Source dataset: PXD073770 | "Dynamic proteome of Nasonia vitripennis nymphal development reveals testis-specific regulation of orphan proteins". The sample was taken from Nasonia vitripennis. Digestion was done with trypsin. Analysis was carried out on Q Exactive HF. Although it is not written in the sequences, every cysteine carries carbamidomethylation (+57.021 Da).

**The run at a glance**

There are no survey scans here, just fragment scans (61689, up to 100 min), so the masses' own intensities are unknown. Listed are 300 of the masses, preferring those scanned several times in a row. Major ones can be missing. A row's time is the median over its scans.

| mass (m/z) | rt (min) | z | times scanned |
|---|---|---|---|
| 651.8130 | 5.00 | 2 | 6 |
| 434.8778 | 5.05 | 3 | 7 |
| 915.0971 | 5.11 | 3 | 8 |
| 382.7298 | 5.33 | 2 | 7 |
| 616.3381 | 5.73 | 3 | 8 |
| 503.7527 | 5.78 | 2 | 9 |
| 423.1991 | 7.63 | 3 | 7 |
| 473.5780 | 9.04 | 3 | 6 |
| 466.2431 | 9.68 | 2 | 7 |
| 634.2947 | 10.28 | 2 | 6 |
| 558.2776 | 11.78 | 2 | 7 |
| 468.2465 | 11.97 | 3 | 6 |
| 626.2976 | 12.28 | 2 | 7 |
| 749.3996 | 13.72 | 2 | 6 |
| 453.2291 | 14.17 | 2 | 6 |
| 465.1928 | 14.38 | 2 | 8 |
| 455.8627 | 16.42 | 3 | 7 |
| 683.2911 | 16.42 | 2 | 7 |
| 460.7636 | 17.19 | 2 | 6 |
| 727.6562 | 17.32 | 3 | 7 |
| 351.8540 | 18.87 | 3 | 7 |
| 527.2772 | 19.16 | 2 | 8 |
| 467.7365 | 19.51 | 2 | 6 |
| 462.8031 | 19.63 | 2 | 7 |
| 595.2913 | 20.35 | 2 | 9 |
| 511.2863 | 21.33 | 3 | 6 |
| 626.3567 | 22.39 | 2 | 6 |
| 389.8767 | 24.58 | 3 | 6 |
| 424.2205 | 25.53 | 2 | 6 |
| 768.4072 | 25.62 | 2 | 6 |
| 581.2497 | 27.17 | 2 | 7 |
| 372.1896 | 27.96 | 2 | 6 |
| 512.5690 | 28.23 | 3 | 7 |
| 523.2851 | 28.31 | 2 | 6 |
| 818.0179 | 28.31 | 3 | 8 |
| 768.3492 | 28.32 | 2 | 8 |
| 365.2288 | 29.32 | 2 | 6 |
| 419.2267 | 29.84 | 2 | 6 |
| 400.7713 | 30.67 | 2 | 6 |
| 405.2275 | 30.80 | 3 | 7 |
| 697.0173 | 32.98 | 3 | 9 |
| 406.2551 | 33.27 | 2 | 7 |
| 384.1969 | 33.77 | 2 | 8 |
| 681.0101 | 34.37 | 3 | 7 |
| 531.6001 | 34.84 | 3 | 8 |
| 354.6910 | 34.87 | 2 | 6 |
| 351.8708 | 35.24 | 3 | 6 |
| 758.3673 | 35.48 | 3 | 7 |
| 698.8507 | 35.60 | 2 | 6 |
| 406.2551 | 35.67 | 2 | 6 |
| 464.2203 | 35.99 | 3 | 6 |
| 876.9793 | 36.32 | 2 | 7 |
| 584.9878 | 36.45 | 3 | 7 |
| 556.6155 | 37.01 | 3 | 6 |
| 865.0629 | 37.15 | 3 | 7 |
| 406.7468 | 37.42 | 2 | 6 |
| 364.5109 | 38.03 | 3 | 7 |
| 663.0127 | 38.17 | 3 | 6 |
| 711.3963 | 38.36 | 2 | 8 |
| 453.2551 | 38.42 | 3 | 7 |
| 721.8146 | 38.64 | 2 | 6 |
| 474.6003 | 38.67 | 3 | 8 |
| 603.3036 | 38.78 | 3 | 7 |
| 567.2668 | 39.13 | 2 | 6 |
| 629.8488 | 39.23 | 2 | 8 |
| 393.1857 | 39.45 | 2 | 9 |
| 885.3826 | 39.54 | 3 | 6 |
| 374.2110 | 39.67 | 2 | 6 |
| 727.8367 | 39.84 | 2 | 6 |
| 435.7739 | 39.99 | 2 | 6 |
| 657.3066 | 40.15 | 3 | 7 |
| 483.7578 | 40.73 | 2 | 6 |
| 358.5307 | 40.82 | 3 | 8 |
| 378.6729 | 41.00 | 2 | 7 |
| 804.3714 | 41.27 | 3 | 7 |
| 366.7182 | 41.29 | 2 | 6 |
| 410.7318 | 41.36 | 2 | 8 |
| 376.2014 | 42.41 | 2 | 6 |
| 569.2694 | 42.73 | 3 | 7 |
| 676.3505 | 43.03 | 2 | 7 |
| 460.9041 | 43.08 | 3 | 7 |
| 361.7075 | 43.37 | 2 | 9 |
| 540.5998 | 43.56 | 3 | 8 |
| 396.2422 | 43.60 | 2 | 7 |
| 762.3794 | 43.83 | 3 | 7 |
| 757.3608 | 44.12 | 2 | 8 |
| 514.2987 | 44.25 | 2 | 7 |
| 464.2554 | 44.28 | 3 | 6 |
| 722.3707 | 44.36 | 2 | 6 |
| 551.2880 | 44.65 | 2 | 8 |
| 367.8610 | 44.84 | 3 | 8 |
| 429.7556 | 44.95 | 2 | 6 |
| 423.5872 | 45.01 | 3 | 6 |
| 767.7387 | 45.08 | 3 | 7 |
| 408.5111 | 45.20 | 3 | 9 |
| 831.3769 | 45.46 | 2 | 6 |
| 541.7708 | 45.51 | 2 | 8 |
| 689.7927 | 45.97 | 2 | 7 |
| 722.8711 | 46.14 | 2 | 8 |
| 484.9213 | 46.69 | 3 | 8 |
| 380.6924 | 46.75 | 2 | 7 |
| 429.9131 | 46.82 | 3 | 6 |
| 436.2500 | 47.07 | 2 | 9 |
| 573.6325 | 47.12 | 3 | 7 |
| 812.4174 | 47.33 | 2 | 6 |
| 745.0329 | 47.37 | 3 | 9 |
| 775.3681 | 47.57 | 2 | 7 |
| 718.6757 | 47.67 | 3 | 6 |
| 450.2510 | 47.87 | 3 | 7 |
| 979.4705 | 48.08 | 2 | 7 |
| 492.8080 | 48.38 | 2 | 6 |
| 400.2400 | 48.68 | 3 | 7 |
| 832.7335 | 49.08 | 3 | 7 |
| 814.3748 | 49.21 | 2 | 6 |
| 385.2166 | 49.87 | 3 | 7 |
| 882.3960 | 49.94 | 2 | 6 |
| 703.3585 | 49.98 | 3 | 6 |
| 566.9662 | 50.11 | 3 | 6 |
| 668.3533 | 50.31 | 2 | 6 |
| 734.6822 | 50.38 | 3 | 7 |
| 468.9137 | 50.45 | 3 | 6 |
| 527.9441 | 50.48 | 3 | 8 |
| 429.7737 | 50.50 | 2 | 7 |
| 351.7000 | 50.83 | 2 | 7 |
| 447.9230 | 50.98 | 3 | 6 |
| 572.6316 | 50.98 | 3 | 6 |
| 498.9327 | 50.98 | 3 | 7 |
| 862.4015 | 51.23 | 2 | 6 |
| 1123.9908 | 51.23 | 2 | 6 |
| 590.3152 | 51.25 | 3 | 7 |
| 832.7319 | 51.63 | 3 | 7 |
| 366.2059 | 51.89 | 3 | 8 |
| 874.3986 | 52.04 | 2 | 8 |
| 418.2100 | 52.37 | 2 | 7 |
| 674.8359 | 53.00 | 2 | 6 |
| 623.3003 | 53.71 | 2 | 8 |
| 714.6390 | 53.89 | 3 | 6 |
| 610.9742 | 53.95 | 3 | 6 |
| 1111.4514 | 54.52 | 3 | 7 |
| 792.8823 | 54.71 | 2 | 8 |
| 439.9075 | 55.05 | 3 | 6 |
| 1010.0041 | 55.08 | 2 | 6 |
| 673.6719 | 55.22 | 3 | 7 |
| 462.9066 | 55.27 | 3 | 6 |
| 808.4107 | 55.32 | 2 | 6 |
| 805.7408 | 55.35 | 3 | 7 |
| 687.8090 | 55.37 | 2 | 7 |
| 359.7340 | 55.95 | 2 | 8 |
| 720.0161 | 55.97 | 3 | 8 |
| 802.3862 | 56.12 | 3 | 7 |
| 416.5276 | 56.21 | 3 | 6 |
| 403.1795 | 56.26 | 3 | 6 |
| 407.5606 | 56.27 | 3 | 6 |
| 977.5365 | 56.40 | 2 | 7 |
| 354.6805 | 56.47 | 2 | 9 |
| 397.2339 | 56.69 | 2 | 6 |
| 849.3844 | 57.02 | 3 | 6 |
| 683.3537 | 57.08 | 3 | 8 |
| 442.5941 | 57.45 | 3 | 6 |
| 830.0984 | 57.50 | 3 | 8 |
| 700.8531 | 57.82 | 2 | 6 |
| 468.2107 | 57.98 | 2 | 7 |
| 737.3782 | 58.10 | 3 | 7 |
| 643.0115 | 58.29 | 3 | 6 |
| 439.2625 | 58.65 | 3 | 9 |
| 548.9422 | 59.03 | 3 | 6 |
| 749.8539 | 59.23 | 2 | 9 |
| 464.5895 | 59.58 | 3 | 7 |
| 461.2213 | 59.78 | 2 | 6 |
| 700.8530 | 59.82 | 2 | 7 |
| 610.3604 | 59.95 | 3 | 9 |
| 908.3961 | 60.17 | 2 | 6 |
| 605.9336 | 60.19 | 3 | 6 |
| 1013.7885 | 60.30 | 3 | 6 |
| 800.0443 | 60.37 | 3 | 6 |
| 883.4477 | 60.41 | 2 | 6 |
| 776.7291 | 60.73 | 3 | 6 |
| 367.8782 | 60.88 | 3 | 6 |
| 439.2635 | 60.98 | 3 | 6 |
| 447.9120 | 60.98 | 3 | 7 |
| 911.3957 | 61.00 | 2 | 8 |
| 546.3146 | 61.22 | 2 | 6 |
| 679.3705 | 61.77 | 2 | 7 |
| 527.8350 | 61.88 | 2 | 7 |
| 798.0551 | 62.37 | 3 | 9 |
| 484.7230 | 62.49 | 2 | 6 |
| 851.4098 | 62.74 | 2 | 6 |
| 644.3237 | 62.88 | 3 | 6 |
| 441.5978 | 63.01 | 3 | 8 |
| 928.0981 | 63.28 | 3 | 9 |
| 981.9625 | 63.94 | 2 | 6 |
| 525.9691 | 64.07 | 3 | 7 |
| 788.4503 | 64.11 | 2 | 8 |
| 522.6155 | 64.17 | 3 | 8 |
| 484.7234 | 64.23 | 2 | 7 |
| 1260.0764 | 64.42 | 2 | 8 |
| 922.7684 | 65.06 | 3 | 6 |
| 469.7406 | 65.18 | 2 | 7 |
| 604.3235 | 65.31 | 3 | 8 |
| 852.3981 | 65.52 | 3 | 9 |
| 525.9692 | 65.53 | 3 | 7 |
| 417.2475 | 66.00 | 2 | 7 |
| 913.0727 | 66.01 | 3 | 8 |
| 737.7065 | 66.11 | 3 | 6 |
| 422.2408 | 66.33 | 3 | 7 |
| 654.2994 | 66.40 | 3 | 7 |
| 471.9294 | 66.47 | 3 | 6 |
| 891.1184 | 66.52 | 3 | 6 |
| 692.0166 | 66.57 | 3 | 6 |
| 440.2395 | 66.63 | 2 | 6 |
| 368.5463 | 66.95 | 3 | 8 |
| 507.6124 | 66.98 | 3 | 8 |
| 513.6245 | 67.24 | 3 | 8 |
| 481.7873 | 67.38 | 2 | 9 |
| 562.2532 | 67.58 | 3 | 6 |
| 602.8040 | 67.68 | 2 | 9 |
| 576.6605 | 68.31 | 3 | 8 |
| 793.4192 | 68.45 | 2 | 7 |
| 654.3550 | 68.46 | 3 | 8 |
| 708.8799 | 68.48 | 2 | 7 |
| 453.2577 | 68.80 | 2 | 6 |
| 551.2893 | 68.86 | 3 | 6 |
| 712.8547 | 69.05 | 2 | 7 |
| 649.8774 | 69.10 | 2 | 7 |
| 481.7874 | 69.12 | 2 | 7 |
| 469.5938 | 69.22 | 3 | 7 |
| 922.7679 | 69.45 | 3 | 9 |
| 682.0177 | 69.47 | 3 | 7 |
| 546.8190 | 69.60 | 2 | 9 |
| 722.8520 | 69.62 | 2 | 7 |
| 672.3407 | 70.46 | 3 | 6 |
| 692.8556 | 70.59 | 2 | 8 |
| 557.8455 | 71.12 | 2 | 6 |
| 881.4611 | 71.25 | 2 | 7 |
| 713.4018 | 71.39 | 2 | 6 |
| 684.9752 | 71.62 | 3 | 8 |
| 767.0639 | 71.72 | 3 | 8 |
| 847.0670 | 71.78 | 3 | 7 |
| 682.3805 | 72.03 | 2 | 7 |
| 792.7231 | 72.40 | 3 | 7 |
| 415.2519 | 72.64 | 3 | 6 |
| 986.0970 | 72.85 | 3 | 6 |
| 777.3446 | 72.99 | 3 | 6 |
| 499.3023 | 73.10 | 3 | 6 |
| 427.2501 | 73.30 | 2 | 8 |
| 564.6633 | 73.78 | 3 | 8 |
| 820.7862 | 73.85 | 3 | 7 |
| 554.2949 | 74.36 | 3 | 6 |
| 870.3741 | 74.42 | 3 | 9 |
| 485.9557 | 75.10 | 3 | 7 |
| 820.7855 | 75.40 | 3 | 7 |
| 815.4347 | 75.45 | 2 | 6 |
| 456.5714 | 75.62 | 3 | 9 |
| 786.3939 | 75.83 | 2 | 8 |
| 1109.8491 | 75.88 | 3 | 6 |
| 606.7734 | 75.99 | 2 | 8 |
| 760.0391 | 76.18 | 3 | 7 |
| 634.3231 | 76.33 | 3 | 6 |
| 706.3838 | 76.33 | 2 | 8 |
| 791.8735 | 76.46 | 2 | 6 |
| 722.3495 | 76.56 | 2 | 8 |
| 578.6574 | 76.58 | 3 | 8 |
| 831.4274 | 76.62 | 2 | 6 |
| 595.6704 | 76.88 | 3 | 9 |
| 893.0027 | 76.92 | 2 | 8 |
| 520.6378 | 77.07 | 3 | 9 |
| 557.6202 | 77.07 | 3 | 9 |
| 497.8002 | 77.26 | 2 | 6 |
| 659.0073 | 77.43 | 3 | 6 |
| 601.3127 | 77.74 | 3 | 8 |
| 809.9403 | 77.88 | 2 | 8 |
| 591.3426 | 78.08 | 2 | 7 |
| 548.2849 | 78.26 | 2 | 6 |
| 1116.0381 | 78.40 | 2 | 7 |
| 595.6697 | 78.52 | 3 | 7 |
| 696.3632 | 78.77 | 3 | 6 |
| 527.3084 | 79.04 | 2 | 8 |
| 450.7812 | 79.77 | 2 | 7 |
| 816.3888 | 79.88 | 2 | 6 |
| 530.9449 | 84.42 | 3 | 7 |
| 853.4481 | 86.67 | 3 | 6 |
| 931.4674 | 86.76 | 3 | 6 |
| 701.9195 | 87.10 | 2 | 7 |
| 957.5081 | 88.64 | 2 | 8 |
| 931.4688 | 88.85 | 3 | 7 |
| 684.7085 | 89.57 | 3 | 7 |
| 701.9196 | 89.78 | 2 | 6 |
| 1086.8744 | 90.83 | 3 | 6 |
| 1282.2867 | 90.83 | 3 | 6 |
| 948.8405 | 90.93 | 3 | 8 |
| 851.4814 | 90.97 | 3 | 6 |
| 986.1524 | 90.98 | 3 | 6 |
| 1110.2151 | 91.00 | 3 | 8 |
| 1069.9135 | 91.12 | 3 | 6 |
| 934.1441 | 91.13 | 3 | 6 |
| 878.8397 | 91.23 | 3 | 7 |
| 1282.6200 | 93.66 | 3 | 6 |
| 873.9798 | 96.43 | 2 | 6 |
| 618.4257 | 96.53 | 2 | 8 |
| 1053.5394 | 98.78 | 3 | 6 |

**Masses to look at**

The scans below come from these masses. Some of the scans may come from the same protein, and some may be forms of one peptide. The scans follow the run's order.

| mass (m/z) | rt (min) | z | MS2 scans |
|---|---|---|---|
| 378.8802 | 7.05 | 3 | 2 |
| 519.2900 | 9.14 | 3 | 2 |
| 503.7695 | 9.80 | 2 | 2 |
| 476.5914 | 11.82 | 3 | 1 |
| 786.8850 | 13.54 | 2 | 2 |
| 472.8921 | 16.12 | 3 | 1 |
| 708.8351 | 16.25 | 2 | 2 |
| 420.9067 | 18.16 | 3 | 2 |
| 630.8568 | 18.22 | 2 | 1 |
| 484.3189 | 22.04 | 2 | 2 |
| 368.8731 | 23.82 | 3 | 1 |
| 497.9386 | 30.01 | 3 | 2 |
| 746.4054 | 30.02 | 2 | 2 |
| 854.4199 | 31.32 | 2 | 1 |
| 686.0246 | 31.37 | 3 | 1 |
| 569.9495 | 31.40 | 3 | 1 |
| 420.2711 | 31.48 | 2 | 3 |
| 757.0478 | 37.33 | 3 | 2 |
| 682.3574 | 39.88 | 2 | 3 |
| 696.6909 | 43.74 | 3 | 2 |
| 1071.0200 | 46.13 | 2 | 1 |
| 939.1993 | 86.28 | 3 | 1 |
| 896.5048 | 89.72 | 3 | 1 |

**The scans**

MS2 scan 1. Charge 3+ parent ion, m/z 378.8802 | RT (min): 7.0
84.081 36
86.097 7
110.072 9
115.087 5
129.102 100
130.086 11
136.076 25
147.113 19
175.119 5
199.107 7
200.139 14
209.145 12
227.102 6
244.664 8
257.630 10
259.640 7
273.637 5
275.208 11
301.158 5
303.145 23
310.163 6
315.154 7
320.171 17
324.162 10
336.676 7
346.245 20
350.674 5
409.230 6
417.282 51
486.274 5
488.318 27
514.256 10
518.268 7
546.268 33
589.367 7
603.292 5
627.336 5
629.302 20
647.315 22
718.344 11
Fragment annotation: 147.11 -> y_1 +K | 275.21 -> y_2 +K | 346.25 -> y_3 +A | 417.28 -> y_4 +A | 209.15 -> y_4 2+ | 488.32 -> y_5 +A | 244.66 -> y_5 2+ | 589.37 -> y_6 +T | 320.17 -> b_2 +YR | 546.27 -> b_4 +PE | 273.64 -> b_4 2+ | 647.32 -> b_5 +T | 324.16 -> b_5 2+ | 129.10 -> y_1-H2O | 130.09 -> y_1-NH3 | 303.15 -> b_2-NH3 | 629.30 -> b_5-H2O | 315.15 -> b_5-H2O 2+ | 350.67 -> b_6-H2O 2+ | 518.27 -> a_4 | 199.11 -> int. PE-CO | 200.14 -> int. AK | 227.10 -> int. PE | 84.08 -> immonium K-NH3 | 136.08 -> immonium Y
Call: YRPETAAAKK
Probability correct: 99%
Source protein: 60S ribosomal protein L7a (A0A7M6UVP5)

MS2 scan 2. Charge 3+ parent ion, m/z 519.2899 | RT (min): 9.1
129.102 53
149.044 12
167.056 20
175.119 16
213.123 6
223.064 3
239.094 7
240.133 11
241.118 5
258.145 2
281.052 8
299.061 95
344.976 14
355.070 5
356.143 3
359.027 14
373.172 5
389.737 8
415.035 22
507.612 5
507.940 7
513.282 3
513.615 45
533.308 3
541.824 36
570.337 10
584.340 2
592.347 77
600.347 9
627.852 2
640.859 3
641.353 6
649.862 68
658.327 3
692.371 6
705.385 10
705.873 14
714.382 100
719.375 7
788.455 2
Fragment annotation: 175.12 -> y_1 +R | 600.35 -> y_5 | 541.82 -> y_9 2+ | 592.35 -> y_10 2+ +T | 649.86 -> y_11 2+ +D | 714.38 -> y_12 2+ +E | 258.15 -> b_2 +KE | 373.17 -> b_3 +D | 533.31 -> y_9-NH3 2+ | 640.86 -> y_11-H2O 2+ | 641.35 -> y_11-NH3 2+ | 705.87 -> y_12-NH3 2+ | 240.13 -> b_2-H2O | 241.12 -> b_2-NH3 | 356.14 -> b_3-NH3 | 513.28 -> prec-H2O 3+ | 513.62 -> prec-NH3 3+
Call: KEDTPTKRPNTIR
Probability correct: 99%
Source protein: 60S ribosomal protein L7a (A0A7M6UVP5)

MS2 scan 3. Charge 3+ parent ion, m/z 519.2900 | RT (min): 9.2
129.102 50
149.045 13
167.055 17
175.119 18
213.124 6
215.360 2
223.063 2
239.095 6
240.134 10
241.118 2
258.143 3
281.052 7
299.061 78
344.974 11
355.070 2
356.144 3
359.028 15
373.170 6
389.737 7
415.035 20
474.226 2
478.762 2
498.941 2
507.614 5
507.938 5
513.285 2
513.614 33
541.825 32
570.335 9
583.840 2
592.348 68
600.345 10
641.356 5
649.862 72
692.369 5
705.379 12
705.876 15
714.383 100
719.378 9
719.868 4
Same precursor as scan 2 and at about the same time. Shared peaks include scan 2's b_2, b_3, y_1, y_5, y_9 2+, y_10 2+, y_11 2+ and y_12 2+.
Fragment annotation: 175.12 -> y_1 +R | 600.35 -> y_5 | 541.83 -> y_9 2+ | 592.35 -> y_10 2+ +T | 649.86 -> y_11 2+ +D | 714.38 -> y_12 2+ +E | 258.14 -> b_2 +KE | 373.17 -> b_3 +D | 478.76 -> b_8 2+ | 583.84 -> y_10-NH3 2+ | 705.38 -> y_12-H2O 2+ | 705.88 -> y_12-NH3 2+ | 240.13 -> b_2-H2O | 241.12 -> b_2-NH3 | 356.14 -> b_3-NH3 | 513.29 -> prec-H2O 3+ | 513.61 -> prec-NH3 3+
Call: KEDTPTKRPNTIR
Probability correct: 99%
Source protein: 60S ribosomal protein L7a (A0A7M6UVP5)

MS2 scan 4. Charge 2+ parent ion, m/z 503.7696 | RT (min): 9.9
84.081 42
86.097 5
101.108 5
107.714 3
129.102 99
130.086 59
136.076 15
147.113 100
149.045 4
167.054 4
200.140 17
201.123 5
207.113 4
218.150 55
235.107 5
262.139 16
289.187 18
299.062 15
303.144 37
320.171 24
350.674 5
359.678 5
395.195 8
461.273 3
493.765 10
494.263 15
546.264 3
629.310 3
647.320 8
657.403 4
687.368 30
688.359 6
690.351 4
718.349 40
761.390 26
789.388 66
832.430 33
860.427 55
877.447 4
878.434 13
Against scan 1, this peptide measures about 128.09 Da lighter. Shared peaks include that scan's b_2, b_4, b_5 and y_1. Shifted by that mass: scan 1's y_3 to 218.15 (y_2 here), y_4 to 289.19 (y_3 here), y_6 to 461.27 (y_5 here).
Fragment annotation: 147.11 -> y_1 +K | 218.15 -> y_2 +A | 289.19 -> y_3 +A | 461.27 -> y_5 +TA | 687.37 -> y_7 +PE | 320.17 -> b_2 +YR | 546.26 -> b_4 +PE | 647.32 -> b_5 +T | 718.35 -> b_6 +A | 359.68 -> b_6 2+ | 789.39 -> b_7 +A | 395.20 -> b_7 2+ | 860.43 -> b_8 +A | 129.10 -> y_1-H2O | 130.09 -> y_1-NH3 | 200.14 -> y_2-H2O | 201.12 -> y_2-NH3 | 303.14 -> b_2-NH3 | 629.31 -> b_5-H2O | 350.67 -> b_6-H2O 2+ | 761.39 -> a_7 | 832.43 -> a_8 | 84.08 -> immonium K-NH3 | 101.11 -> immonium K | 136.08 -> immonium Y
Call: YRPETAAAK
Probability correct: 99%
Source protein: 60S ribosomal protein L7a (A0A7M6UVP5)

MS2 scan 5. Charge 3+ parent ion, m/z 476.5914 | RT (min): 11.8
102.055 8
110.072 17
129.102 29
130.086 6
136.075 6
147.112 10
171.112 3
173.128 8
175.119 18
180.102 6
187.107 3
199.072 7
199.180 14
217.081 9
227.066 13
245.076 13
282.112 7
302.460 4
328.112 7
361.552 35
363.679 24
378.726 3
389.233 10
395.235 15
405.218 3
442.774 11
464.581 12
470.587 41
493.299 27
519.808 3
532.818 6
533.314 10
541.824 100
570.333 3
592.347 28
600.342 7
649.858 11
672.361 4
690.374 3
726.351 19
Relative to scan 2, the neutral mass is about 128.10 Da lighter. Recurring here: that scan's y_1, y_5, y_9 2+, y_10 2+ and y_11 2+. Shifted by that mass: that scan's b_3 to 245.08 (b_2 here).
Fragment annotation: 175.12 -> y_1 +R | 600.34 -> y_5 | 378.73 -> y_6 2+ +R | 442.77 -> y_7 2+ +K | 493.30 -> y_8 2+ +T | 541.82 -> y_9 2+ +P | 361.55 -> y_9 3+ | 592.35 -> y_10 2+ +T | 395.24 -> y_10 3+ | 649.86 -> y_11 2+ +D | 245.08 -> b_2 +ED | 532.82 -> y_9-H2O 2+ | 533.31 -> y_9-NH3 2+ | 227.07 -> b_2-H2O | 328.11 -> b_3-H2O | 102.06 -> a_1 | 217.08 -> a_2 | 470.59 -> prec-H2O 3+
Call: EDTPTKRPNTIR
Probability correct: 99%
Source protein: 60S ribosomal protein L7a (A0A7M6UVP5)

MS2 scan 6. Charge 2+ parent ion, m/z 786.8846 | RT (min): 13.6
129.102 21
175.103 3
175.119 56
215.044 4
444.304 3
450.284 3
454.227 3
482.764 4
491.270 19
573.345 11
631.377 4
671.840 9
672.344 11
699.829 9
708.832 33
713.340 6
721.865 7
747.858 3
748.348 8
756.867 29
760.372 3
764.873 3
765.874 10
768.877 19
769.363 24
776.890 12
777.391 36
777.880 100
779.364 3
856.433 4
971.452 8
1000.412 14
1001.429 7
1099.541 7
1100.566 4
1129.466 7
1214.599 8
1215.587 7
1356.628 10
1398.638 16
Fragment annotation: 175.12 -> y_1 +R | 444.30 -> y_3 +IR | 573.35 -> y_4 +E | 491.27 -> y_7 2+ +RHD | 1129.47 -> b_9 | 1398.64 -> b_11 +IR | 699.83 -> b_11 2+ | 777.88 -> prec-H2O 2+
Call: TNFNDRHDEIRR
Probability correct: 90%
Source protein: 60S ribosomal protein L7a (A0A7M6UVP5)

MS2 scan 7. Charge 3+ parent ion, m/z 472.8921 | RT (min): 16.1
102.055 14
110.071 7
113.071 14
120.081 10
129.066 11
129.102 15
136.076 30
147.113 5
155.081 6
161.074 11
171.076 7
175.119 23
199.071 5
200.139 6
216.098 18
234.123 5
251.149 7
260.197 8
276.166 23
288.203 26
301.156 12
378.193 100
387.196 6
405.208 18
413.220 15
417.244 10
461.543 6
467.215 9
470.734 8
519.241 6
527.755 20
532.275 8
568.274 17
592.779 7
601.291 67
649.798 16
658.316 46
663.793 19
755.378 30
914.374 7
Compared with scan 6, the neutral mass is about 156.10 Da lighter. The peaks in common include that scan's y_1. Moved by the same mass, divided by the ion's charge: scan 6's y_3 to 288.20 (y_2 here), y_4 to 417.24 (y_3 here), y_7 2+ to 413.22 (y_6 2+ here).
Fragment annotation: 175.12 -> y_1 +R | 288.20 -> y_2 +I | 417.24 -> y_3 +E | 532.28 -> y_4 +D | 413.22 -> y_6 2+ +RH | 470.73 -> y_7 2+ +D | 527.76 -> y_8 2+ +N | 601.29 -> y_9 2+ +F | 658.32 -> y_10 2+ +N | 216.10 -> b_2 +TN | 519.24 -> y_8-NH3 2+ | 592.78 -> y_9-NH3 2+ | 649.80 -> y_10-NH3 2+ | 199.07 -> b_2-NH3 | 467.22 -> prec-NH3 3+ | 102.06 -> immonium E | 110.07 -> immonium H | 120.08 -> immonium F
Call: TNFNDRHDEIR
Probability correct: 99%
Source protein: 60S ribosomal protein L7a (A0A7M6UVP5)

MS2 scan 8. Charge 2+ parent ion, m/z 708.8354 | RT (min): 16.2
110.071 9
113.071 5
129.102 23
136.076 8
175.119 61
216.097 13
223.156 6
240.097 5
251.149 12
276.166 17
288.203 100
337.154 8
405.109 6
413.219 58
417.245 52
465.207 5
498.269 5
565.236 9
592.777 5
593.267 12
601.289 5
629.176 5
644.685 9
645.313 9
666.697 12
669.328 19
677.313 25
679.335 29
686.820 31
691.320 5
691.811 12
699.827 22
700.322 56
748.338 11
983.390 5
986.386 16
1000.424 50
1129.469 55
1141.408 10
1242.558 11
Same neutral mass as scan 7, in a different charge state and at about the same time. The peaks in common include scan 7's b_2, y_1, y_2, y_3, y_6 2+ and y_9 2+.
Fragment annotation: 175.12 -> y_1 +R | 288.20 -> y_2 +I | 417.25 -> y_3 +E | 669.33 -> y_5 +HD | 413.22 -> y_6 2+ +R | 601.29 -> y_9 2+ +FND | 216.10 -> b_2 +TN | 748.34 -> b_6 | 1000.42 -> b_8 +HD | 1129.47 -> b_9 +E | 565.24 -> b_9 2+ | 1242.56 -> b_10 +I | 592.78 -> y_9-NH3 2+ | 983.39 -> b_8-NH3 | 699.83 -> prec-H2O 2+ | 700.32 -> prec-NH3 2+ | 110.07 -> immonium H
Call: TNFNDRHDEIR
Probability correct: 99%
Source protein: 60S ribosomal protein L7a (A0A7M6UVP5)

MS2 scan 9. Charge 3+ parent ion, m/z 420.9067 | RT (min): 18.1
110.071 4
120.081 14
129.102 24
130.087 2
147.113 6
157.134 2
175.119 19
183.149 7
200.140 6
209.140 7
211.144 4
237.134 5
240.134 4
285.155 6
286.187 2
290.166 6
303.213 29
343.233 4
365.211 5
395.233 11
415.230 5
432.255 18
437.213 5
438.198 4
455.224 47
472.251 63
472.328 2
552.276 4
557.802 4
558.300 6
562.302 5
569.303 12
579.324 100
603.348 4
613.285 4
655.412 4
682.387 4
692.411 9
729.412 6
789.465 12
Fragment annotation: 175.12 -> y_1 +R | 303.21 -> y_2 +K | 432.26 -> y_3 +E | 579.32 -> y_4 +F | 290.17 -> y_4 2+ | 692.41 -> y_5 +L | 789.47 -> y_6 +P | 395.23 -> y_6 2+ | 472.25 -> b_4 | 569.30 -> b_5 +P | 285.16 -> b_5 2+ | 682.39 -> b_6 +L | 415.23 -> b_7 2+ +F | 286.19 -> y_2-NH3 | 562.30 -> y_4-NH3 | 557.80 -> y_9-H2O 2+ | 558.30 -> y_9-NH3 2+ | 240.13 -> b_2-NH3 | 120.08 -> b_2-H2O 2+ | 455.22 -> b_4-NH3 | 552.28 -> b_5-NH3 | 183.15 -> int. PL-CO | 211.14 -> int. PL
Call: KQTNPLFEKR
Probability correct: 99%
Source protein: 60S ribosomal protein L7a (A0A7M6UVP5)

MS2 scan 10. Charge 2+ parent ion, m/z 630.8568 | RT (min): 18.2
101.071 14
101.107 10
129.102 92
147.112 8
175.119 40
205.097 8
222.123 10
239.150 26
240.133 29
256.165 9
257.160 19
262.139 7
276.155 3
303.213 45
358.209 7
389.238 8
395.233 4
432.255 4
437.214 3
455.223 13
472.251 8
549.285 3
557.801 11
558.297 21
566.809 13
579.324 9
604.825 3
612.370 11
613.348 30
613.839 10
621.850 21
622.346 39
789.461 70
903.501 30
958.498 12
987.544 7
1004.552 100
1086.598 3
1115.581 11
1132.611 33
Same neutral mass as scan 9, in a different charge state and at about the same time. The peaks in common include scan 9's b_4, y_1, y_2, y_3, y_4, y_6 and y_6 2+.
Fragment annotation: 175.12 -> y_1 +R | 303.21 -> y_2 +K | 432.26 -> y_3 +E | 579.32 -> y_4 +F | 789.46 -> y_6 +PL | 395.23 -> y_6 2+ | 903.50 -> y_7 +N | 1004.55 -> y_8 +T | 1132.61 -> y_9 +Q | 566.81 -> y_9 2+ | 257.16 -> b_2 +KQ | 358.21 -> b_3 +T | 472.25 -> b_4 +N | 958.50 -> b_8 | 1086.60 -> b_9 +K | 1115.58 -> y_9-NH3 | 557.80 -> y_9-H2O 2+ | 558.30 -> y_9-NH3 2+ | 239.15 -> b_2-H2O | 240.13 -> b_2-NH3 | 455.22 -> b_4-NH3 | 101.11 -> a_1 | 621.85 -> prec-H2O 2+ | 622.35 -> prec-NH3 2+ | 101.07 -> immonium Q
Call: KQTNPLFEKR
Probability correct: 99%
Source protein: 60S ribosomal protein L7a (A0A7M6UVP5)

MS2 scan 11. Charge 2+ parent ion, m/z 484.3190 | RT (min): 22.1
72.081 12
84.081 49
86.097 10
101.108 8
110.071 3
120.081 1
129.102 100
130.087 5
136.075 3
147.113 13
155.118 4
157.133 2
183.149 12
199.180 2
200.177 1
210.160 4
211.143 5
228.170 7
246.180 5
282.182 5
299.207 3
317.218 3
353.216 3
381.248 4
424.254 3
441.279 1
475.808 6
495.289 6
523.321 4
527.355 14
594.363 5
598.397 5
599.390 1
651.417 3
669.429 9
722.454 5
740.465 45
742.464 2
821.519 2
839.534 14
Fragment annotation: 147.11 -> y_1 +K | 246.18 -> y_2 +V | 317.22 -> y_3 +A | 527.36 -> y_5 +PL | 598.40 -> y_6 +A | 669.43 -> y_7 +A | 740.47 -> y_8 +A | 839.53 -> y_9 +V | 228.17 -> b_2 +KV | 299.21 -> b_3 +A | 441.28 -> b_5 +AA | 651.42 -> b_7 +PL | 722.45 -> b_8 +A | 821.52 -> b_9 +V | 129.10 -> y_1-H2O | 130.09 -> y_1-NH3 | 210.16 -> b_2-H2O | 211.14 -> b_2-NH3 | 282.18 -> b_3-NH3 | 353.22 -> b_4-NH3 | 424.25 -> b_5-NH3 | 101.11 -> a_1 | 200.18 -> a_2 | 475.81 -> prec-NH3 2+ | 381.25 -> int. PLAV | 72.08 -> immonium V | 84.08 -> immonium K-NH3 | 86.10 -> immonium L/I
Call: KVAAAPLAVK
Probability correct: 99%
Source protein: 60S ribosomal protein L7a (A0A7M6UVP5)

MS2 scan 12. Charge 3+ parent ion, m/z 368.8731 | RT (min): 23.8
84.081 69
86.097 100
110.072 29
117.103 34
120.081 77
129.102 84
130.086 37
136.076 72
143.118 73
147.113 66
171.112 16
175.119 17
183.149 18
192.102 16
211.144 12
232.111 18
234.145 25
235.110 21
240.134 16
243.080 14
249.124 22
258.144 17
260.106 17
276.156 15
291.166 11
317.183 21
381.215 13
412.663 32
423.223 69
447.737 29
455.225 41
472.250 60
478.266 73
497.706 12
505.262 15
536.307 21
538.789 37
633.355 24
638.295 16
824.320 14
Relative to scan 9, the neutral mass is about 156.10 Da lighter. The peaks in common include scan 9's b_4. Shifted by that mass: scan 9's y_2 to 147.11 (y_1 here), y_3 to 276.16 (y_2 here), y_4 to 423.22 (y_3 here), y_5 to 536.31 (y_4 here), y_6 to 633.36 (y_5 here).
Fragment annotation: 147.11 -> y_1 +K | 276.16 -> y_2 +E | 423.22 -> y_3 +F | 536.31 -> y_4 +L | 633.36 -> y_5 +P | 317.18 -> y_5 2+ | 472.25 -> b_4 | 129.10 -> y_1-H2O | 130.09 -> y_1-NH3 | 258.14 -> y_2-H2O | 240.13 -> b_2-NH3 | 120.08 -> b_2-H2O 2+ | 455.23 -> b_4-NH3 | 183.15 -> int. PL-CO | 211.14 -> int. PL | 84.08 -> immonium K-NH3 | 86.10 -> immonium L/I
Call: KQTNPLFEK
Probability correct: 99%
Source protein: 60S ribosomal protein L7a (A0A7M6UVP5)

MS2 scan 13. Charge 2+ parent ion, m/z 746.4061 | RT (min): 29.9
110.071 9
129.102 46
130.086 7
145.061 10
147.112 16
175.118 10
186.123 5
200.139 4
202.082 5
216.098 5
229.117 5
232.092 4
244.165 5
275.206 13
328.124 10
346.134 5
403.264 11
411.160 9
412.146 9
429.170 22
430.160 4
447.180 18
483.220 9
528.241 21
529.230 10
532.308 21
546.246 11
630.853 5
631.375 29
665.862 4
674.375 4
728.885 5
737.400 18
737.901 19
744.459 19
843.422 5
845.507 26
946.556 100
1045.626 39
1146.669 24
Fragment annotation: 147.11 -> y_1 +K | 275.21 -> y_2 +K | 403.26 -> y_3 +Q | 532.31 -> y_4 +E | 631.38 -> y_5 +V | 744.46 -> y_6 +L | 845.51 -> y_7 +T | 946.56 -> y_8 +T | 1045.63 -> y_9 +V | 1146.67 -> y_10 +T | 630.85 -> y_11 2+ +N | 674.38 -> y_12 2+ +S | 145.06 -> b_2 +SG | 232.09 -> b_3 +S | 346.13 -> b_4 +N | 447.18 -> b_5 +T | 546.25 -> b_6 +V | 129.10 -> y_1-H2O | 130.09 -> y_1-NH3 | 665.86 -> y_12-NH3 2+ | 328.12 -> b_4-H2O | 429.17 -> b_5-H2O | 430.16 -> b_5-NH3 | 528.24 -> b_6-H2O | 843.42 -> b_9-H2O | 737.40 -> prec-H2O 2+ | 202.08 -> int. SN | 216.10 -> int. NT | 229.12 -> int. VE | 737.90 -> prec-H2O 2+ isotope
Call: SGSNTVTTLVEQKK
Probability correct: 99%
Source protein: 60S ribosomal protein L7a (A0A7M6UVP5)

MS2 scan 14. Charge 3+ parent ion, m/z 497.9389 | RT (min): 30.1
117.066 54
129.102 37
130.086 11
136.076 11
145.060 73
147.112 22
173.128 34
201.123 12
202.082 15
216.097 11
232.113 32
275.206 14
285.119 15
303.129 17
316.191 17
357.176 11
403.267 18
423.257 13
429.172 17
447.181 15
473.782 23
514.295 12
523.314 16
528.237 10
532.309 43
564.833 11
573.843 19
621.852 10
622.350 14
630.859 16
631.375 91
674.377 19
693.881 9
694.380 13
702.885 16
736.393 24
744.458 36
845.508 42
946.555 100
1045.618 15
The same neutral mass as scan 13, at another charge and at about the same time. The peaks in common include that scan's y_4, y_5, y_6, y_7, y_8, y_9, y_11 2+ and y_12 2+.
Fragment annotation: 147.11 -> y_1 +K | 275.21 -> y_2 +K | 403.27 -> y_3 +Q | 532.31 -> y_4 +E | 631.38 -> y_5 +V | 316.19 -> y_5 2+ | 744.46 -> y_6 +L | 845.51 -> y_7 +T | 423.26 -> y_7 2+ | 946.56 -> y_8 +T | 473.78 -> y_8 2+ | 1045.62 -> y_9 +V | 523.31 -> y_9 2+ | 573.84 -> y_10 2+ +T | 630.86 -> y_11 2+ +N | 674.38 -> y_12 2+ +S | 702.89 -> y_13 2+ +G | 145.06 -> b_2 +SG | 447.18 -> b_5 +SNT | 129.10 -> y_1-H2O | 130.09 -> y_1-NH3 | 514.30 -> y_4-H2O | 564.83 -> y_10-H2O 2+ | 621.85 -> y_11-H2O 2+ | 622.35 -> y_11-NH3 2+ | 693.88 -> y_13-H2O 2+ | 694.38 -> y_13-NH3 2+ | 429.17 -> b_5-H2O | 528.24 -> b_6-H2O | 117.07 -> a_2 | 173.13 -> int. TV-CO | 201.12 -> int. TV | 202.08 -> int. SN | 216.10 -> int. NT | 285.12 -> int. SNT-H2O | 303.13 -> int. SNT | 357.18 -> int. VEQ
Call: SGSNTVTTLVEQKK
Probability correct: 99%
Source protein: 60S ribosomal protein L7a (A0A7M6UVP5)

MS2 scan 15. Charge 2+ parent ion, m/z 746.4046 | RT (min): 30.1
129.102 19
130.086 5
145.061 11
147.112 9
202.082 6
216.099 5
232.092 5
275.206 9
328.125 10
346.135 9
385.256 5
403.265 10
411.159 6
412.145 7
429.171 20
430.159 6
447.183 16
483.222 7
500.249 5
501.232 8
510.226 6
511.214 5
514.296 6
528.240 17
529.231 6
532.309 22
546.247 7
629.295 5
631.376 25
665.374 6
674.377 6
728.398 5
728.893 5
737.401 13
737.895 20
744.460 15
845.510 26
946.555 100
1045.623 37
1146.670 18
Same neutral mass as scan 14, at another charge and at about the same time. The peaks in common include that scan's y_3, y_4, y_5, y_6, y_7, y_8, y_9 and y_12 2+.
Fragment annotation: 147.11 -> y_1 +K | 275.21 -> y_2 +K | 403.27 -> y_3 +Q | 532.31 -> y_4 +E | 631.38 -> y_5 +V | 744.46 -> y_6 +L | 845.51 -> y_7 +T | 946.56 -> y_8 +T | 1045.62 -> y_9 +V | 1146.67 -> y_10 +T | 674.38 -> y_12 2+ +SN | 145.06 -> b_2 +SG | 232.09 -> b_3 +S | 346.14 -> b_4 +N | 447.18 -> b_5 +T | 546.25 -> b_6 +V | 129.10 -> y_1-H2O | 130.09 -> y_1-NH3 | 385.26 -> y_3-H2O | 514.30 -> y_4-H2O | 665.37 -> y_12-H2O 2+ | 328.13 -> b_4-H2O | 429.17 -> b_5-H2O | 430.16 -> b_5-NH3 | 528.24 -> b_6-H2O | 737.40 -> prec-H2O 2+ | 737.90 -> prec-NH3 2+ | 202.08 -> int. SN | 216.10 -> int. NT
Call: SGSNTVTTLVEQKK
Probability correct: 99%
Source protein: 60S ribosomal protein L7a (A0A7M6UVP5)

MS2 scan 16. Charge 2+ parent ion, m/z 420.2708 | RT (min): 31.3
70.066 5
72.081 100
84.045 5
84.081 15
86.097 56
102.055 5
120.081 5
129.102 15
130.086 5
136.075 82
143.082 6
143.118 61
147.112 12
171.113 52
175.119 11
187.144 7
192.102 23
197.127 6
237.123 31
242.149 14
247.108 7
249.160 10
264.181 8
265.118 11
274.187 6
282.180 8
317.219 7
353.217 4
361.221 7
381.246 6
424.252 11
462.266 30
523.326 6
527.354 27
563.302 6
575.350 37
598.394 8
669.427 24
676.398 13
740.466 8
Compared with scan 11, this peptide measures about 128.10 Da lighter. Shared peaks include that scan's y_1, y_3, y_5, y_6, y_7 and y_8. Shifted by that mass: scan 11's b_3 to 171.11 (b_2 here), b_7 to 523.33 (b_6 here).
Fragment annotation: 147.11 -> y_1 +K | 317.22 -> y_3 +AV | 527.35 -> y_5 +PL | 264.18 -> y_5 2+ | 598.39 -> y_6 +A | 669.43 -> y_7 +A | 740.47 -> y_8 +A | 171.11 -> b_2 +VA | 242.15 -> b_3 +A | 523.33 -> b_6 +APL | 129.10 -> y_1-H2O | 130.09 -> y_1-NH3 | 143.12 -> a_2 | 143.08 -> int. AA | 282.18 -> int. APL | 353.22 -> int. AAPL | 70.07 -> immonium P | 72.08 -> immonium V | 84.08 -> immonium K-NH3 | 86.10 -> immonium L/I
Call: VAAAPLAVK
Probability correct: 99%
Source protein: 60S ribosomal protein L7a (A0A7M6UVP5)
Probably co-isolated: YTITSVR/2 at m/z 420.23, with 175.12 -> y_1 | 265.12 -> b_2 | 274.19 -> y_2 | 361.22 -> y_3 | 462.27 -> y_4 | 575.35 -> y_5 | 676.40 -> y_6

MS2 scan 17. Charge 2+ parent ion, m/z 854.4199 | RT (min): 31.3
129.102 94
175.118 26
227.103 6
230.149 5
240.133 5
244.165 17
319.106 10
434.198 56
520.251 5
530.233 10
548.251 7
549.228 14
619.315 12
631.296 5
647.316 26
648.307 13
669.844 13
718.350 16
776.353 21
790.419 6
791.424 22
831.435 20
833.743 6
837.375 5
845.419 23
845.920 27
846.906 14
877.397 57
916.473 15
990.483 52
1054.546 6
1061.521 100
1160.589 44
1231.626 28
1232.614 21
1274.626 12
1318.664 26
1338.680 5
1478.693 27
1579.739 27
Fragment annotation: 175.12 -> y_1 +R | 434.20 -> y_4 +SGD | 549.23 -> y_5 +D | 776.35 -> y_7 +QV | 877.40 -> y_8 +T | 990.48 -> y_9 +L | 1061.52 -> y_10 +A | 1160.59 -> y_11 +V | 1231.63 -> y_12 +A | 1318.66 -> y_13 +S | 1478.69 -> y_14 +C | 1579.74 -> y_15 +T | 230.15 -> b_2 +KT | 548.25 -> b_5 +CSA | 647.32 -> b_6 +V | 718.35 -> b_7 +A | 831.44 -> b_8 +L | 1274.63 -> b_12 | 530.23 -> b_5-H2O | 520.25 -> a_5 | 845.42 -> prec-H2O 2+ | 319.11 -> int. CSA | 845.92 -> prec-H2O 2+ isotope
Call: KTCSAVALTQVDSGDR
Probability correct: 99%
Source protein: 60S ribosomal protein L7a (A0A7M6UVP5)

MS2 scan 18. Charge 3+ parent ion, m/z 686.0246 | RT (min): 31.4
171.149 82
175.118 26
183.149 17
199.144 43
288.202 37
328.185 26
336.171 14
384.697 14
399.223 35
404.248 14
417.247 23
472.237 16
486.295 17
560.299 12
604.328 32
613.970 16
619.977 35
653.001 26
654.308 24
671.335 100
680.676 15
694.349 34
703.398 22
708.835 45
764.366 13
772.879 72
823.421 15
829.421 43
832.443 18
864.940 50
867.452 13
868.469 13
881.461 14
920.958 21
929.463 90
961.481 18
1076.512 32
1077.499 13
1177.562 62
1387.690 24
Against scan 8, the neutral mass is about 639.40 Da heavier. Shared peaks include that scan's y_1, y_2 and y_3.
Fragment annotation: 175.12 -> y_1 +R | 288.20 -> y_2 +I | 417.25 -> y_3 +E | 708.84 -> y_11 2+ | 772.88 -> y_12 2+ +K | 829.42 -> y_13 2+ +I | 864.94 -> y_14 2+ +A | 929.46 -> y_15 2+ +E | 619.98 -> y_15 3+ | 653.00 -> y_16 3+ +V | 199.14 -> b_2 +VV | 328.19 -> b_3 +E | 399.22 -> b_4 +A | 764.37 -> y_12-NH3 2+ | 171.15 -> a_2
Call: VVEAIKTNFNDRHDEIR
Probability correct: 99%
Source protein: 60S ribosomal protein L7a (A0A7M6UVP5)
Probably co-isolated: KIDDAQPLTDEEVAEKEK/3 at m/z 686.68, with 404.25 -> y_3 | 472.24 -> b_4 | 604.33 -> y_5 | 671.34 -> b_6 | 703.40 -> y_6 | 832.44 -> y_7 | 961.48 -> y_8 | 1076.51 -> y_9 | 1177.56 -> y_10 | 1387.69 -> y_12

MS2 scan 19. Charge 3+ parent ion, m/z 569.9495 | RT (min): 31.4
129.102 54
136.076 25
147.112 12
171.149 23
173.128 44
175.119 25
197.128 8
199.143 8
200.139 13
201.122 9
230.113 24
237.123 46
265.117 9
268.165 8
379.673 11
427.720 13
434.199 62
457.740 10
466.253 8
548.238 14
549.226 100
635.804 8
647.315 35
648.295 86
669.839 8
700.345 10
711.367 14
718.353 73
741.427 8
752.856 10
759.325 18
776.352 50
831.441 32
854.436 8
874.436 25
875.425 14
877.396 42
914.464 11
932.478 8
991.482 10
The same neutral mass as scan 17, at another charge and at about the same time. Recurring here: scan 17's b_6, b_7, b_8, y_1, y_4, y_5, y_7 and y_8.
Fragment annotation: 175.12 -> y_1 +R | 434.20 -> y_4 +SGD | 549.23 -> y_5 +D | 648.30 -> y_6 +V | 776.35 -> y_7 +Q | 877.40 -> y_8 +T | 647.32 -> b_6 | 718.35 -> b_7 +A | 831.44 -> b_8 +L | 932.48 -> b_9 +T | 759.33 -> y_7-NH3 | 379.67 -> y_7-H2O 2+ | 700.35 -> b_7-H2O | 457.74 -> b_9-H2O 2+ | 230.11 -> int. TQ
Call: KTCSAVALTQVDSGDR
Probability correct: 99%
Source protein: 60S ribosomal protein L7a (A0A7M6UVP5)

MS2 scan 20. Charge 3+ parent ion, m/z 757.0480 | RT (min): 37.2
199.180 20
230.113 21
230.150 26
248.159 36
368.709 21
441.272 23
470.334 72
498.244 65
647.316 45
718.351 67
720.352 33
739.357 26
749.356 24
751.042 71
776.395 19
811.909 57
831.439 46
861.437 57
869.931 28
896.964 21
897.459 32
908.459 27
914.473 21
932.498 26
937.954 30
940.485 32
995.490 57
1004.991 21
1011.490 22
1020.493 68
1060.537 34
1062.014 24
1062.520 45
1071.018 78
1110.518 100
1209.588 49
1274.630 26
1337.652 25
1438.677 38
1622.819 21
Relative to scan 19, this peptide measures about 561.30 Da heavier. Recurring here: that scan's b_6, b_7, b_8 and b_9. Moved by the same mass: that scan's y_4 to 995.49 (y_9 here), y_5 to 1110.52 (y_10 here), y_6 to 1209.59 (y_11 here), y_7 to 1337.65 (y_12 here), y_8 to 1438.68 (y_13 here).
Fragment annotation: 248.16 -> y_2 +TK | 368.71 -> y_6 2+ | 908.46 -> y_8 +GD | 995.49 -> y_9 +S | 498.24 -> y_9 2+ | 1110.52 -> y_10 +D | 1209.59 -> y_11 +V | 1337.65 -> y_12 +Q | 1438.68 -> y_13 +T | 776.40 -> y_14 2+ +L | 1622.82 -> y_15 +A | 811.91 -> y_15 2+ | 861.44 -> y_16 2+ +V | 896.96 -> y_17 2+ +A | 940.49 -> y_18 2+ +S | 1020.49 -> y_19 2+ +C | 1071.02 -> y_20 2+ +T | 230.15 -> b_2 +KT | 647.32 -> b_6 | 718.35 -> b_7 +A | 831.44 -> b_8 +L | 932.50 -> b_9 +T | 1060.54 -> b_10 +Q | 1274.63 -> b_12 +VD | 937.95 -> b_18 2+ | 1011.49 -> b_19 2+ +F | 1062.01 -> b_20 2+ +T | 1062.52 -> y_20-NH3 2+ | 914.47 -> b_9-H2O | 751.04 -> prec-H2O 3+ | 230.11 -> int. TQ | 897.46 -> y_17 2+ isotope
Call: KTCSAVALTQVDSGDRANFTK
Probability correct: 99%
Source protein: 60S ribosomal protein L7a (A0A7M6UVP5)

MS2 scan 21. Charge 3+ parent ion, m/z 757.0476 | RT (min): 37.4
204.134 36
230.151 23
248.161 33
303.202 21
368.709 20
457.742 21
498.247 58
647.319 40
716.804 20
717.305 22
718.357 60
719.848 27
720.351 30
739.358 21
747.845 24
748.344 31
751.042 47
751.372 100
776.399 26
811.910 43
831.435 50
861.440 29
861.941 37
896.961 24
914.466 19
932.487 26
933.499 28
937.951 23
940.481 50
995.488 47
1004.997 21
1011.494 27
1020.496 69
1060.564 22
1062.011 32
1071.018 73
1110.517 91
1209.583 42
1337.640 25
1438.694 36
The same precursor as scan 20 and at about the same time. Shared peaks include that scan's y_13, y_14 2+, y_15 2+, y_16 2+, y_17 2+, y_18 2+, y_19 2+ and y_20 2+.
Fragment annotation: 248.16 -> y_2 +TK | 368.71 -> y_6 2+ | 995.49 -> y_9 +SGD | 498.25 -> y_9 2+ | 1110.52 -> y_10 +D | 1209.58 -> y_11 +V | 1337.64 -> y_12 +Q | 1438.69 -> y_13 +T | 719.85 -> y_13 2+ | 776.40 -> y_14 2+ +L | 811.91 -> y_15 2+ +A | 861.44 -> y_16 2+ +V | 896.96 -> y_17 2+ +A | 940.48 -> y_18 2+ +S | 1020.50 -> y_19 2+ +C | 1071.02 -> y_20 2+ +T | 230.15 -> b_2 +KT | 647.32 -> b_6 | 718.36 -> b_7 +A | 831.44 -> b_8 +L | 932.49 -> b_9 +T | 937.95 -> b_18 2+ | 1011.49 -> b_19 2+ +F | 1062.01 -> b_20 2+ +T | 914.47 -> b_9-H2O | 457.74 -> b_9-H2O 2+ | 751.04 -> prec-H2O 3+ | 751.37 -> prec-NH3 3+ | 720.35 -> y_13 2+ isotope | 861.94 -> y_16 2+ isotope
Call: KTCSAVALTQVDSGDRANFTK
Probability correct: 99%
Source protein: 60S ribosomal protein L7a (A0A7M6UVP5)

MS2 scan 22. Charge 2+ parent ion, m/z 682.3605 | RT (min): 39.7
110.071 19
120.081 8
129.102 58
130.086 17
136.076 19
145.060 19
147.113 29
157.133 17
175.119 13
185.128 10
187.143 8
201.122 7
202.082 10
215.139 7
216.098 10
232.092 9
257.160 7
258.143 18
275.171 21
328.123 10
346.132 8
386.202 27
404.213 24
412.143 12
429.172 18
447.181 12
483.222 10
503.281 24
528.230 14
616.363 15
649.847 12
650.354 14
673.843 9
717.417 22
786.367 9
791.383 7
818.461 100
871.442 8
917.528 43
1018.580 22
Compared with scan 15, the neutral mass is about 128.09 Da lighter. The peaks in common include scan 15's b_2, b_3, b_4, b_5 and y_1. Shifted by that mass: that scan's y_3 to 275.17 (y_2 here), y_4 to 404.21 (y_3 here), y_5 to 503.28 (y_4 here), y_6 to 616.36 (y_5 here), y_7 to 717.42 (y_6 here).
Fragment annotation: 147.11 -> y_1 +K | 275.17 -> y_2 +Q | 404.21 -> y_3 +E | 503.28 -> y_4 +V | 616.36 -> y_5 +L | 717.42 -> y_6 +T | 818.46 -> y_7 +T | 917.53 -> y_8 +V | 1018.58 -> y_9 +T | 145.06 -> b_2 +SG | 232.09 -> b_3 +S | 346.13 -> b_4 +N | 447.18 -> b_5 +T | 129.10 -> y_1-H2O | 130.09 -> y_1-NH3 | 257.16 -> y_2-H2O | 258.14 -> y_2-NH3 | 386.20 -> y_3-H2O | 328.12 -> b_4-H2O | 429.17 -> b_5-H2O | 673.84 -> prec-NH3 2+ | 187.14 -> int. TL-CO | 201.12 -> int. TV | 202.08 -> int. SN | 215.14 -> int. TL | 216.10 -> int. NT
Call: SGSNTVTTLVEQK
Probability correct: 90%
Source protein: 60S ribosomal protein L7a (A0A7M6UVP5)

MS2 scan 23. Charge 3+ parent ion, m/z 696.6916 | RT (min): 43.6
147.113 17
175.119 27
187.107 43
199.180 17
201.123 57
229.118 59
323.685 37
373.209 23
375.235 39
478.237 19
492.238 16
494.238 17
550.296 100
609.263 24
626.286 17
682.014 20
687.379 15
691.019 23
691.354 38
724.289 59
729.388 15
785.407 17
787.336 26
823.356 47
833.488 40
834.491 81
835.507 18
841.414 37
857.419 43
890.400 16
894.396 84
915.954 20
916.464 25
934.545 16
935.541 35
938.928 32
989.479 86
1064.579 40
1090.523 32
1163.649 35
Fragment annotation: 175.12 -> y_1 +R | 375.24 -> y_3 +LS | 323.69 -> y_5 2+ +RD | 550.30 -> y_9 2+ | 785.41 -> y_14 2+ | 915.95 -> y_16 2+ +NF | 989.48 -> b_9 | 857.42 -> b_15 2+ | 841.41 -> y_7-NH3 | 691.02 -> prec-NH3 3+ | 691.35 -> prec-NH3 3+ isotope | 916.46 -> y_16 2+ isotope
Call: TRNFGIGQDIQPDRDLSR
Probability correct: 90%
Source protein: 60S ribosomal protein L7a (A0A7M6UVP5)
Probably co-isolated: DVPATNCKDPVAVDDMTSR/3 at m/z 697.65, with 494.24 -> y_4 | 609.26 -> y_5 | 724.29 -> y_6 | 823.36 -> y_7 | 894.40 -> y_8 | 1090.52 -> y_10

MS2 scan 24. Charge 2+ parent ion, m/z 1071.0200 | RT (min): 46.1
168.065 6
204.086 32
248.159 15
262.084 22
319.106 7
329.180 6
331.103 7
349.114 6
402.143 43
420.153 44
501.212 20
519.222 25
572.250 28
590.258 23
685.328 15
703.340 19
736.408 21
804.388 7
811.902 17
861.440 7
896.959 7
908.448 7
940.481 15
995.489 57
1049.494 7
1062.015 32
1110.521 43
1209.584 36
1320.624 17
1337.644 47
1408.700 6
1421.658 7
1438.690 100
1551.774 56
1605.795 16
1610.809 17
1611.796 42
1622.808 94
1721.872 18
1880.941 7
Compared with scan 21, the neutral mass is about 128.10 Da lighter. The peaks in common include that scan's y_10, y_11, y_12, y_13, y_15 2+, y_16 2+, y_17 2+ and y_18 2+. Moved by the same mass: scan 21's b_6 to 519.22 (b_5 here), b_7 to 590.26 (b_6 here), b_8 to 703.34 (b_7 here), b_9 to 804.39 (b_8 here).
Fragment annotation: 248.16 -> y_2 +TK | 736.41 -> y_6 | 908.45 -> y_8 +GD | 995.49 -> y_9 +S | 1110.52 -> y_10 +D | 1209.58 -> y_11 +V | 1337.64 -> y_12 +Q | 1438.69 -> y_13 +T | 1551.77 -> y_14 +L | 1622.81 -> y_15 +A | 811.90 -> y_15 2+ | 1721.87 -> y_16 +V | 861.44 -> y_16 2+ | 896.96 -> y_17 2+ +A | 940.48 -> y_18 2+ +S | 262.08 -> b_2 +TC | 349.11 -> b_3 +S | 420.15 -> b_4 +A | 519.22 -> b_5 +V | 590.26 -> b_6 +A | 703.34 -> b_7 +L | 804.39 -> b_8 +T | 1320.62 -> y_12-NH3 | 1421.66 -> y_13-NH3 | 1605.80 -> y_15-NH3 | 331.10 -> b_3-H2O | 402.14 -> b_4-H2O | 501.21 -> b_5-H2O | 572.25 -> b_6-H2O | 685.33 -> b_7-H2O | 1062.02 -> prec-H2O 2+ | 319.11 -> int. CSA | 329.18 -> int. TQV
Call: TCSAVALTQVDSGDRANFTK
Probability correct: 99%
Source protein: 60S ribosomal protein L7a (A0A7M6UVP5)

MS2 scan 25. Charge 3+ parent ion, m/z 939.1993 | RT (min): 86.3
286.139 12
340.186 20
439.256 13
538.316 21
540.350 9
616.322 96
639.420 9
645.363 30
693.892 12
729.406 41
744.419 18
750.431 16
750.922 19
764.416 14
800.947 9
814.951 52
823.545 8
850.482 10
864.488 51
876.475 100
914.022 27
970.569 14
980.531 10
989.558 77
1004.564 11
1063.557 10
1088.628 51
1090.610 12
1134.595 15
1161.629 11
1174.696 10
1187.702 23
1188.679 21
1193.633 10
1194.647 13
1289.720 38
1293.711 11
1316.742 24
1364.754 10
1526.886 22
Fragment annotation: 616.32 -> y_5 | 729.41 -> y_6 +L | 876.48 -> y_7 +F | 989.56 -> y_8 +L | 1088.63 -> y_9 +V | 1187.70 -> y_10 +V | 1316.74 -> y_11 +E | 1526.89 -> y_13 +PI | 540.35 -> b_5 | 639.42 -> b_6 +V | 823.55 -> b_8 +IA | 538.32 -> b_10 2+ +HD | 1174.70 -> b_11 +V | 1289.72 -> b_12 +D | 645.36 -> b_12 2+ | 693.89 -> b_13 2+ +P | 750.43 -> b_14 2+ +I | 814.95 -> b_15 2+ +E | 864.49 -> b_16 2+ +V | 914.02 -> b_17 2+ +V | 970.57 -> b_18 2+ +L | 340.19 -> int. PIE | 439.26 -> int. PIEV
Call: KAQLVVIAHDVDPIEVVLFLPALCR
Probability correct: 99%
Source protein: 60S ribosomal protein L7a (A0A7M6UVP5)

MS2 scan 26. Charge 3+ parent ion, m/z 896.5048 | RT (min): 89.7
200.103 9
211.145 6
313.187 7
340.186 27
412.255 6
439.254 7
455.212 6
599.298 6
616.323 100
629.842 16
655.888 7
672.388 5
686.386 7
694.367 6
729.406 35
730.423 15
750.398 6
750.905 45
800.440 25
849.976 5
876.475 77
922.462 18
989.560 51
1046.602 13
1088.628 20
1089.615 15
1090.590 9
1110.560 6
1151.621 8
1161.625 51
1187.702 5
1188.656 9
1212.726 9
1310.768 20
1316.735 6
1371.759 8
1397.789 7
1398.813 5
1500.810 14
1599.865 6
Compared with scan 25, this peptide measures about 128.08 Da lighter. Shared peaks include that scan's y_5, y_6, y_7, y_8, y_9, y_10 and y_11. Shifted by that mass, divided by the ion's charge: that scan's b_11 to 1046.60 (b_10 here), b_12 to 1161.63 (b_11 here), b_13 2+ to 629.84 (b_12 2+ here), b_14 2+ to 686.39 (b_13 2+ here), b_15 2+ to 750.91 (b_14 2+ here).
Fragment annotation: 616.32 -> y_5 | 729.41 -> y_6 +L | 876.48 -> y_7 +F | 989.56 -> y_8 +L | 1088.63 -> y_9 +V | 1187.70 -> y_10 +V | 1316.74 -> y_11 +E | 200.10 -> b_2 +AQ | 313.19 -> b_3 +L | 412.26 -> b_4 +V | 1046.60 -> b_10 | 1161.63 -> b_11 +D | 629.84 -> b_12 2+ +P | 1371.76 -> b_13 +I | 686.39 -> b_13 2+ | 1500.81 -> b_14 +E | 750.91 -> b_14 2+ | 1599.87 -> b_15 +V | 800.44 -> b_15 2+ | 849.98 -> b_16 2+ +V | 599.30 -> y_5-NH3 | 211.15 -> int. PI | 340.19 -> int. PIE | 439.25 -> int. PIEV | 455.21 -> int. DPIE
Call: AQLVVIAHDVDPIEVVLFLPALCR
Probability correct: 99%
Source protein: 60S ribosomal protein L7a (A0A7M6UVP5)

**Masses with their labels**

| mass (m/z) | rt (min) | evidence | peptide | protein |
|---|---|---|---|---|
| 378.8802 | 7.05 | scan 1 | YRPETAAAKK | 60S ribosomal protein L7a (A0A7M6UVP5) |
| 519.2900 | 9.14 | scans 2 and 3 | KEDTPTKRPNTIR | 60S ribosomal protein L7a (A0A7M6UVP5) |
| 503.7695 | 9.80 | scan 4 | YRPETAAAK | 60S ribosomal protein L7a (A0A7M6UVP5) |
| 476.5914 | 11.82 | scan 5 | EDTPTKRPNTIR | 60S ribosomal protein L7a (A0A7M6UVP5) |
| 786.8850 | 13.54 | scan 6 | TNFNDRHDEIRR | 60S ribosomal protein L7a (A0A7M6UVP5) |
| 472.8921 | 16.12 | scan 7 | TNFNDRHDEIR | 60S ribosomal protein L7a (A0A7M6UVP5) |
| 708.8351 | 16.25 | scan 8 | TNFNDRHDEIR | 60S ribosomal protein L7a (A0A7M6UVP5) |
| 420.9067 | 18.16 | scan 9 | KQTNPLFEKR | 60S ribosomal protein L7a (A0A7M6UVP5) |
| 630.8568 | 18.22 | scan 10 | KQTNPLFEKR | 60S ribosomal protein L7a (A0A7M6UVP5) |
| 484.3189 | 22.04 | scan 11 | KVAAAPLAVK | 60S ribosomal protein L7a (A0A7M6UVP5) |
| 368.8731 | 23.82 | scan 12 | KQTNPLFEK | 60S ribosomal protein L7a (A0A7M6UVP5) |
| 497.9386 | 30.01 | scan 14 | SGSNTVTTLVEQKK | 60S ribosomal protein L7a (A0A7M6UVP5) |
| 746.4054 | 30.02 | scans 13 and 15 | SGSNTVTTLVEQKK | 60S ribosomal protein L7a (A0A7M6UVP5) |
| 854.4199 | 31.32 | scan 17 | KTCSAVALTQVDSGDR | 60S ribosomal protein L7a (A0A7M6UVP5) |
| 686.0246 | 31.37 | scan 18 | VVEAIKTNFNDRHDEIR | 60S ribosomal protein L7a (A0A7M6UVP5) |
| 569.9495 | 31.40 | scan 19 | KTCSAVALTQVDSGDR | 60S ribosomal protein L7a (A0A7M6UVP5) |
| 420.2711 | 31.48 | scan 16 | VAAAPLAVK | 60S ribosomal protein L7a (A0A7M6UVP5) |
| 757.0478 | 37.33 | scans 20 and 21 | KTCSAVALTQVDSGDRANFTK | 60S ribosomal protein L7a (A0A7M6UVP5) |
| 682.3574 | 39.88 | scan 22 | SGSNTVTTLVEQK | 60S ribosomal protein L7a (A0A7M6UVP5) |
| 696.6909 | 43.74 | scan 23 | TRNFGIGQDIQPDRDLSR | 60S ribosomal protein L7a (A0A7M6UVP5) |
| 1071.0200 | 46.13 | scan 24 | TCSAVALTQVDSGDRANFTK | 60S ribosomal protein L7a (A0A7M6UVP5) |
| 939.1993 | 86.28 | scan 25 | KAQLVVIAHDVDPIEVVLFLPALCR | 60S ribosomal protein L7a (A0A7M6UVP5) |
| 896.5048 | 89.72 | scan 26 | AQLVVIAHDVDPIEVVLFLPALCR | 60S ribosomal protein L7a (A0A7M6UVP5) |

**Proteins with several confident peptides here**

- Scans 1, 2, 3, 4, 5, 6, 7, 8, 9, 10, 11, 12, 13, 14, 15, 16, 17, 18, 19, 20, 21, 22, 23, 24, 25 and 26: 19 peptides of 60S ribosomal protein L7a (A0A7M6UVP5). These scans cover residues 13-22, 28-55, 104-113, 127-177 and 199-237 of its 268 residues.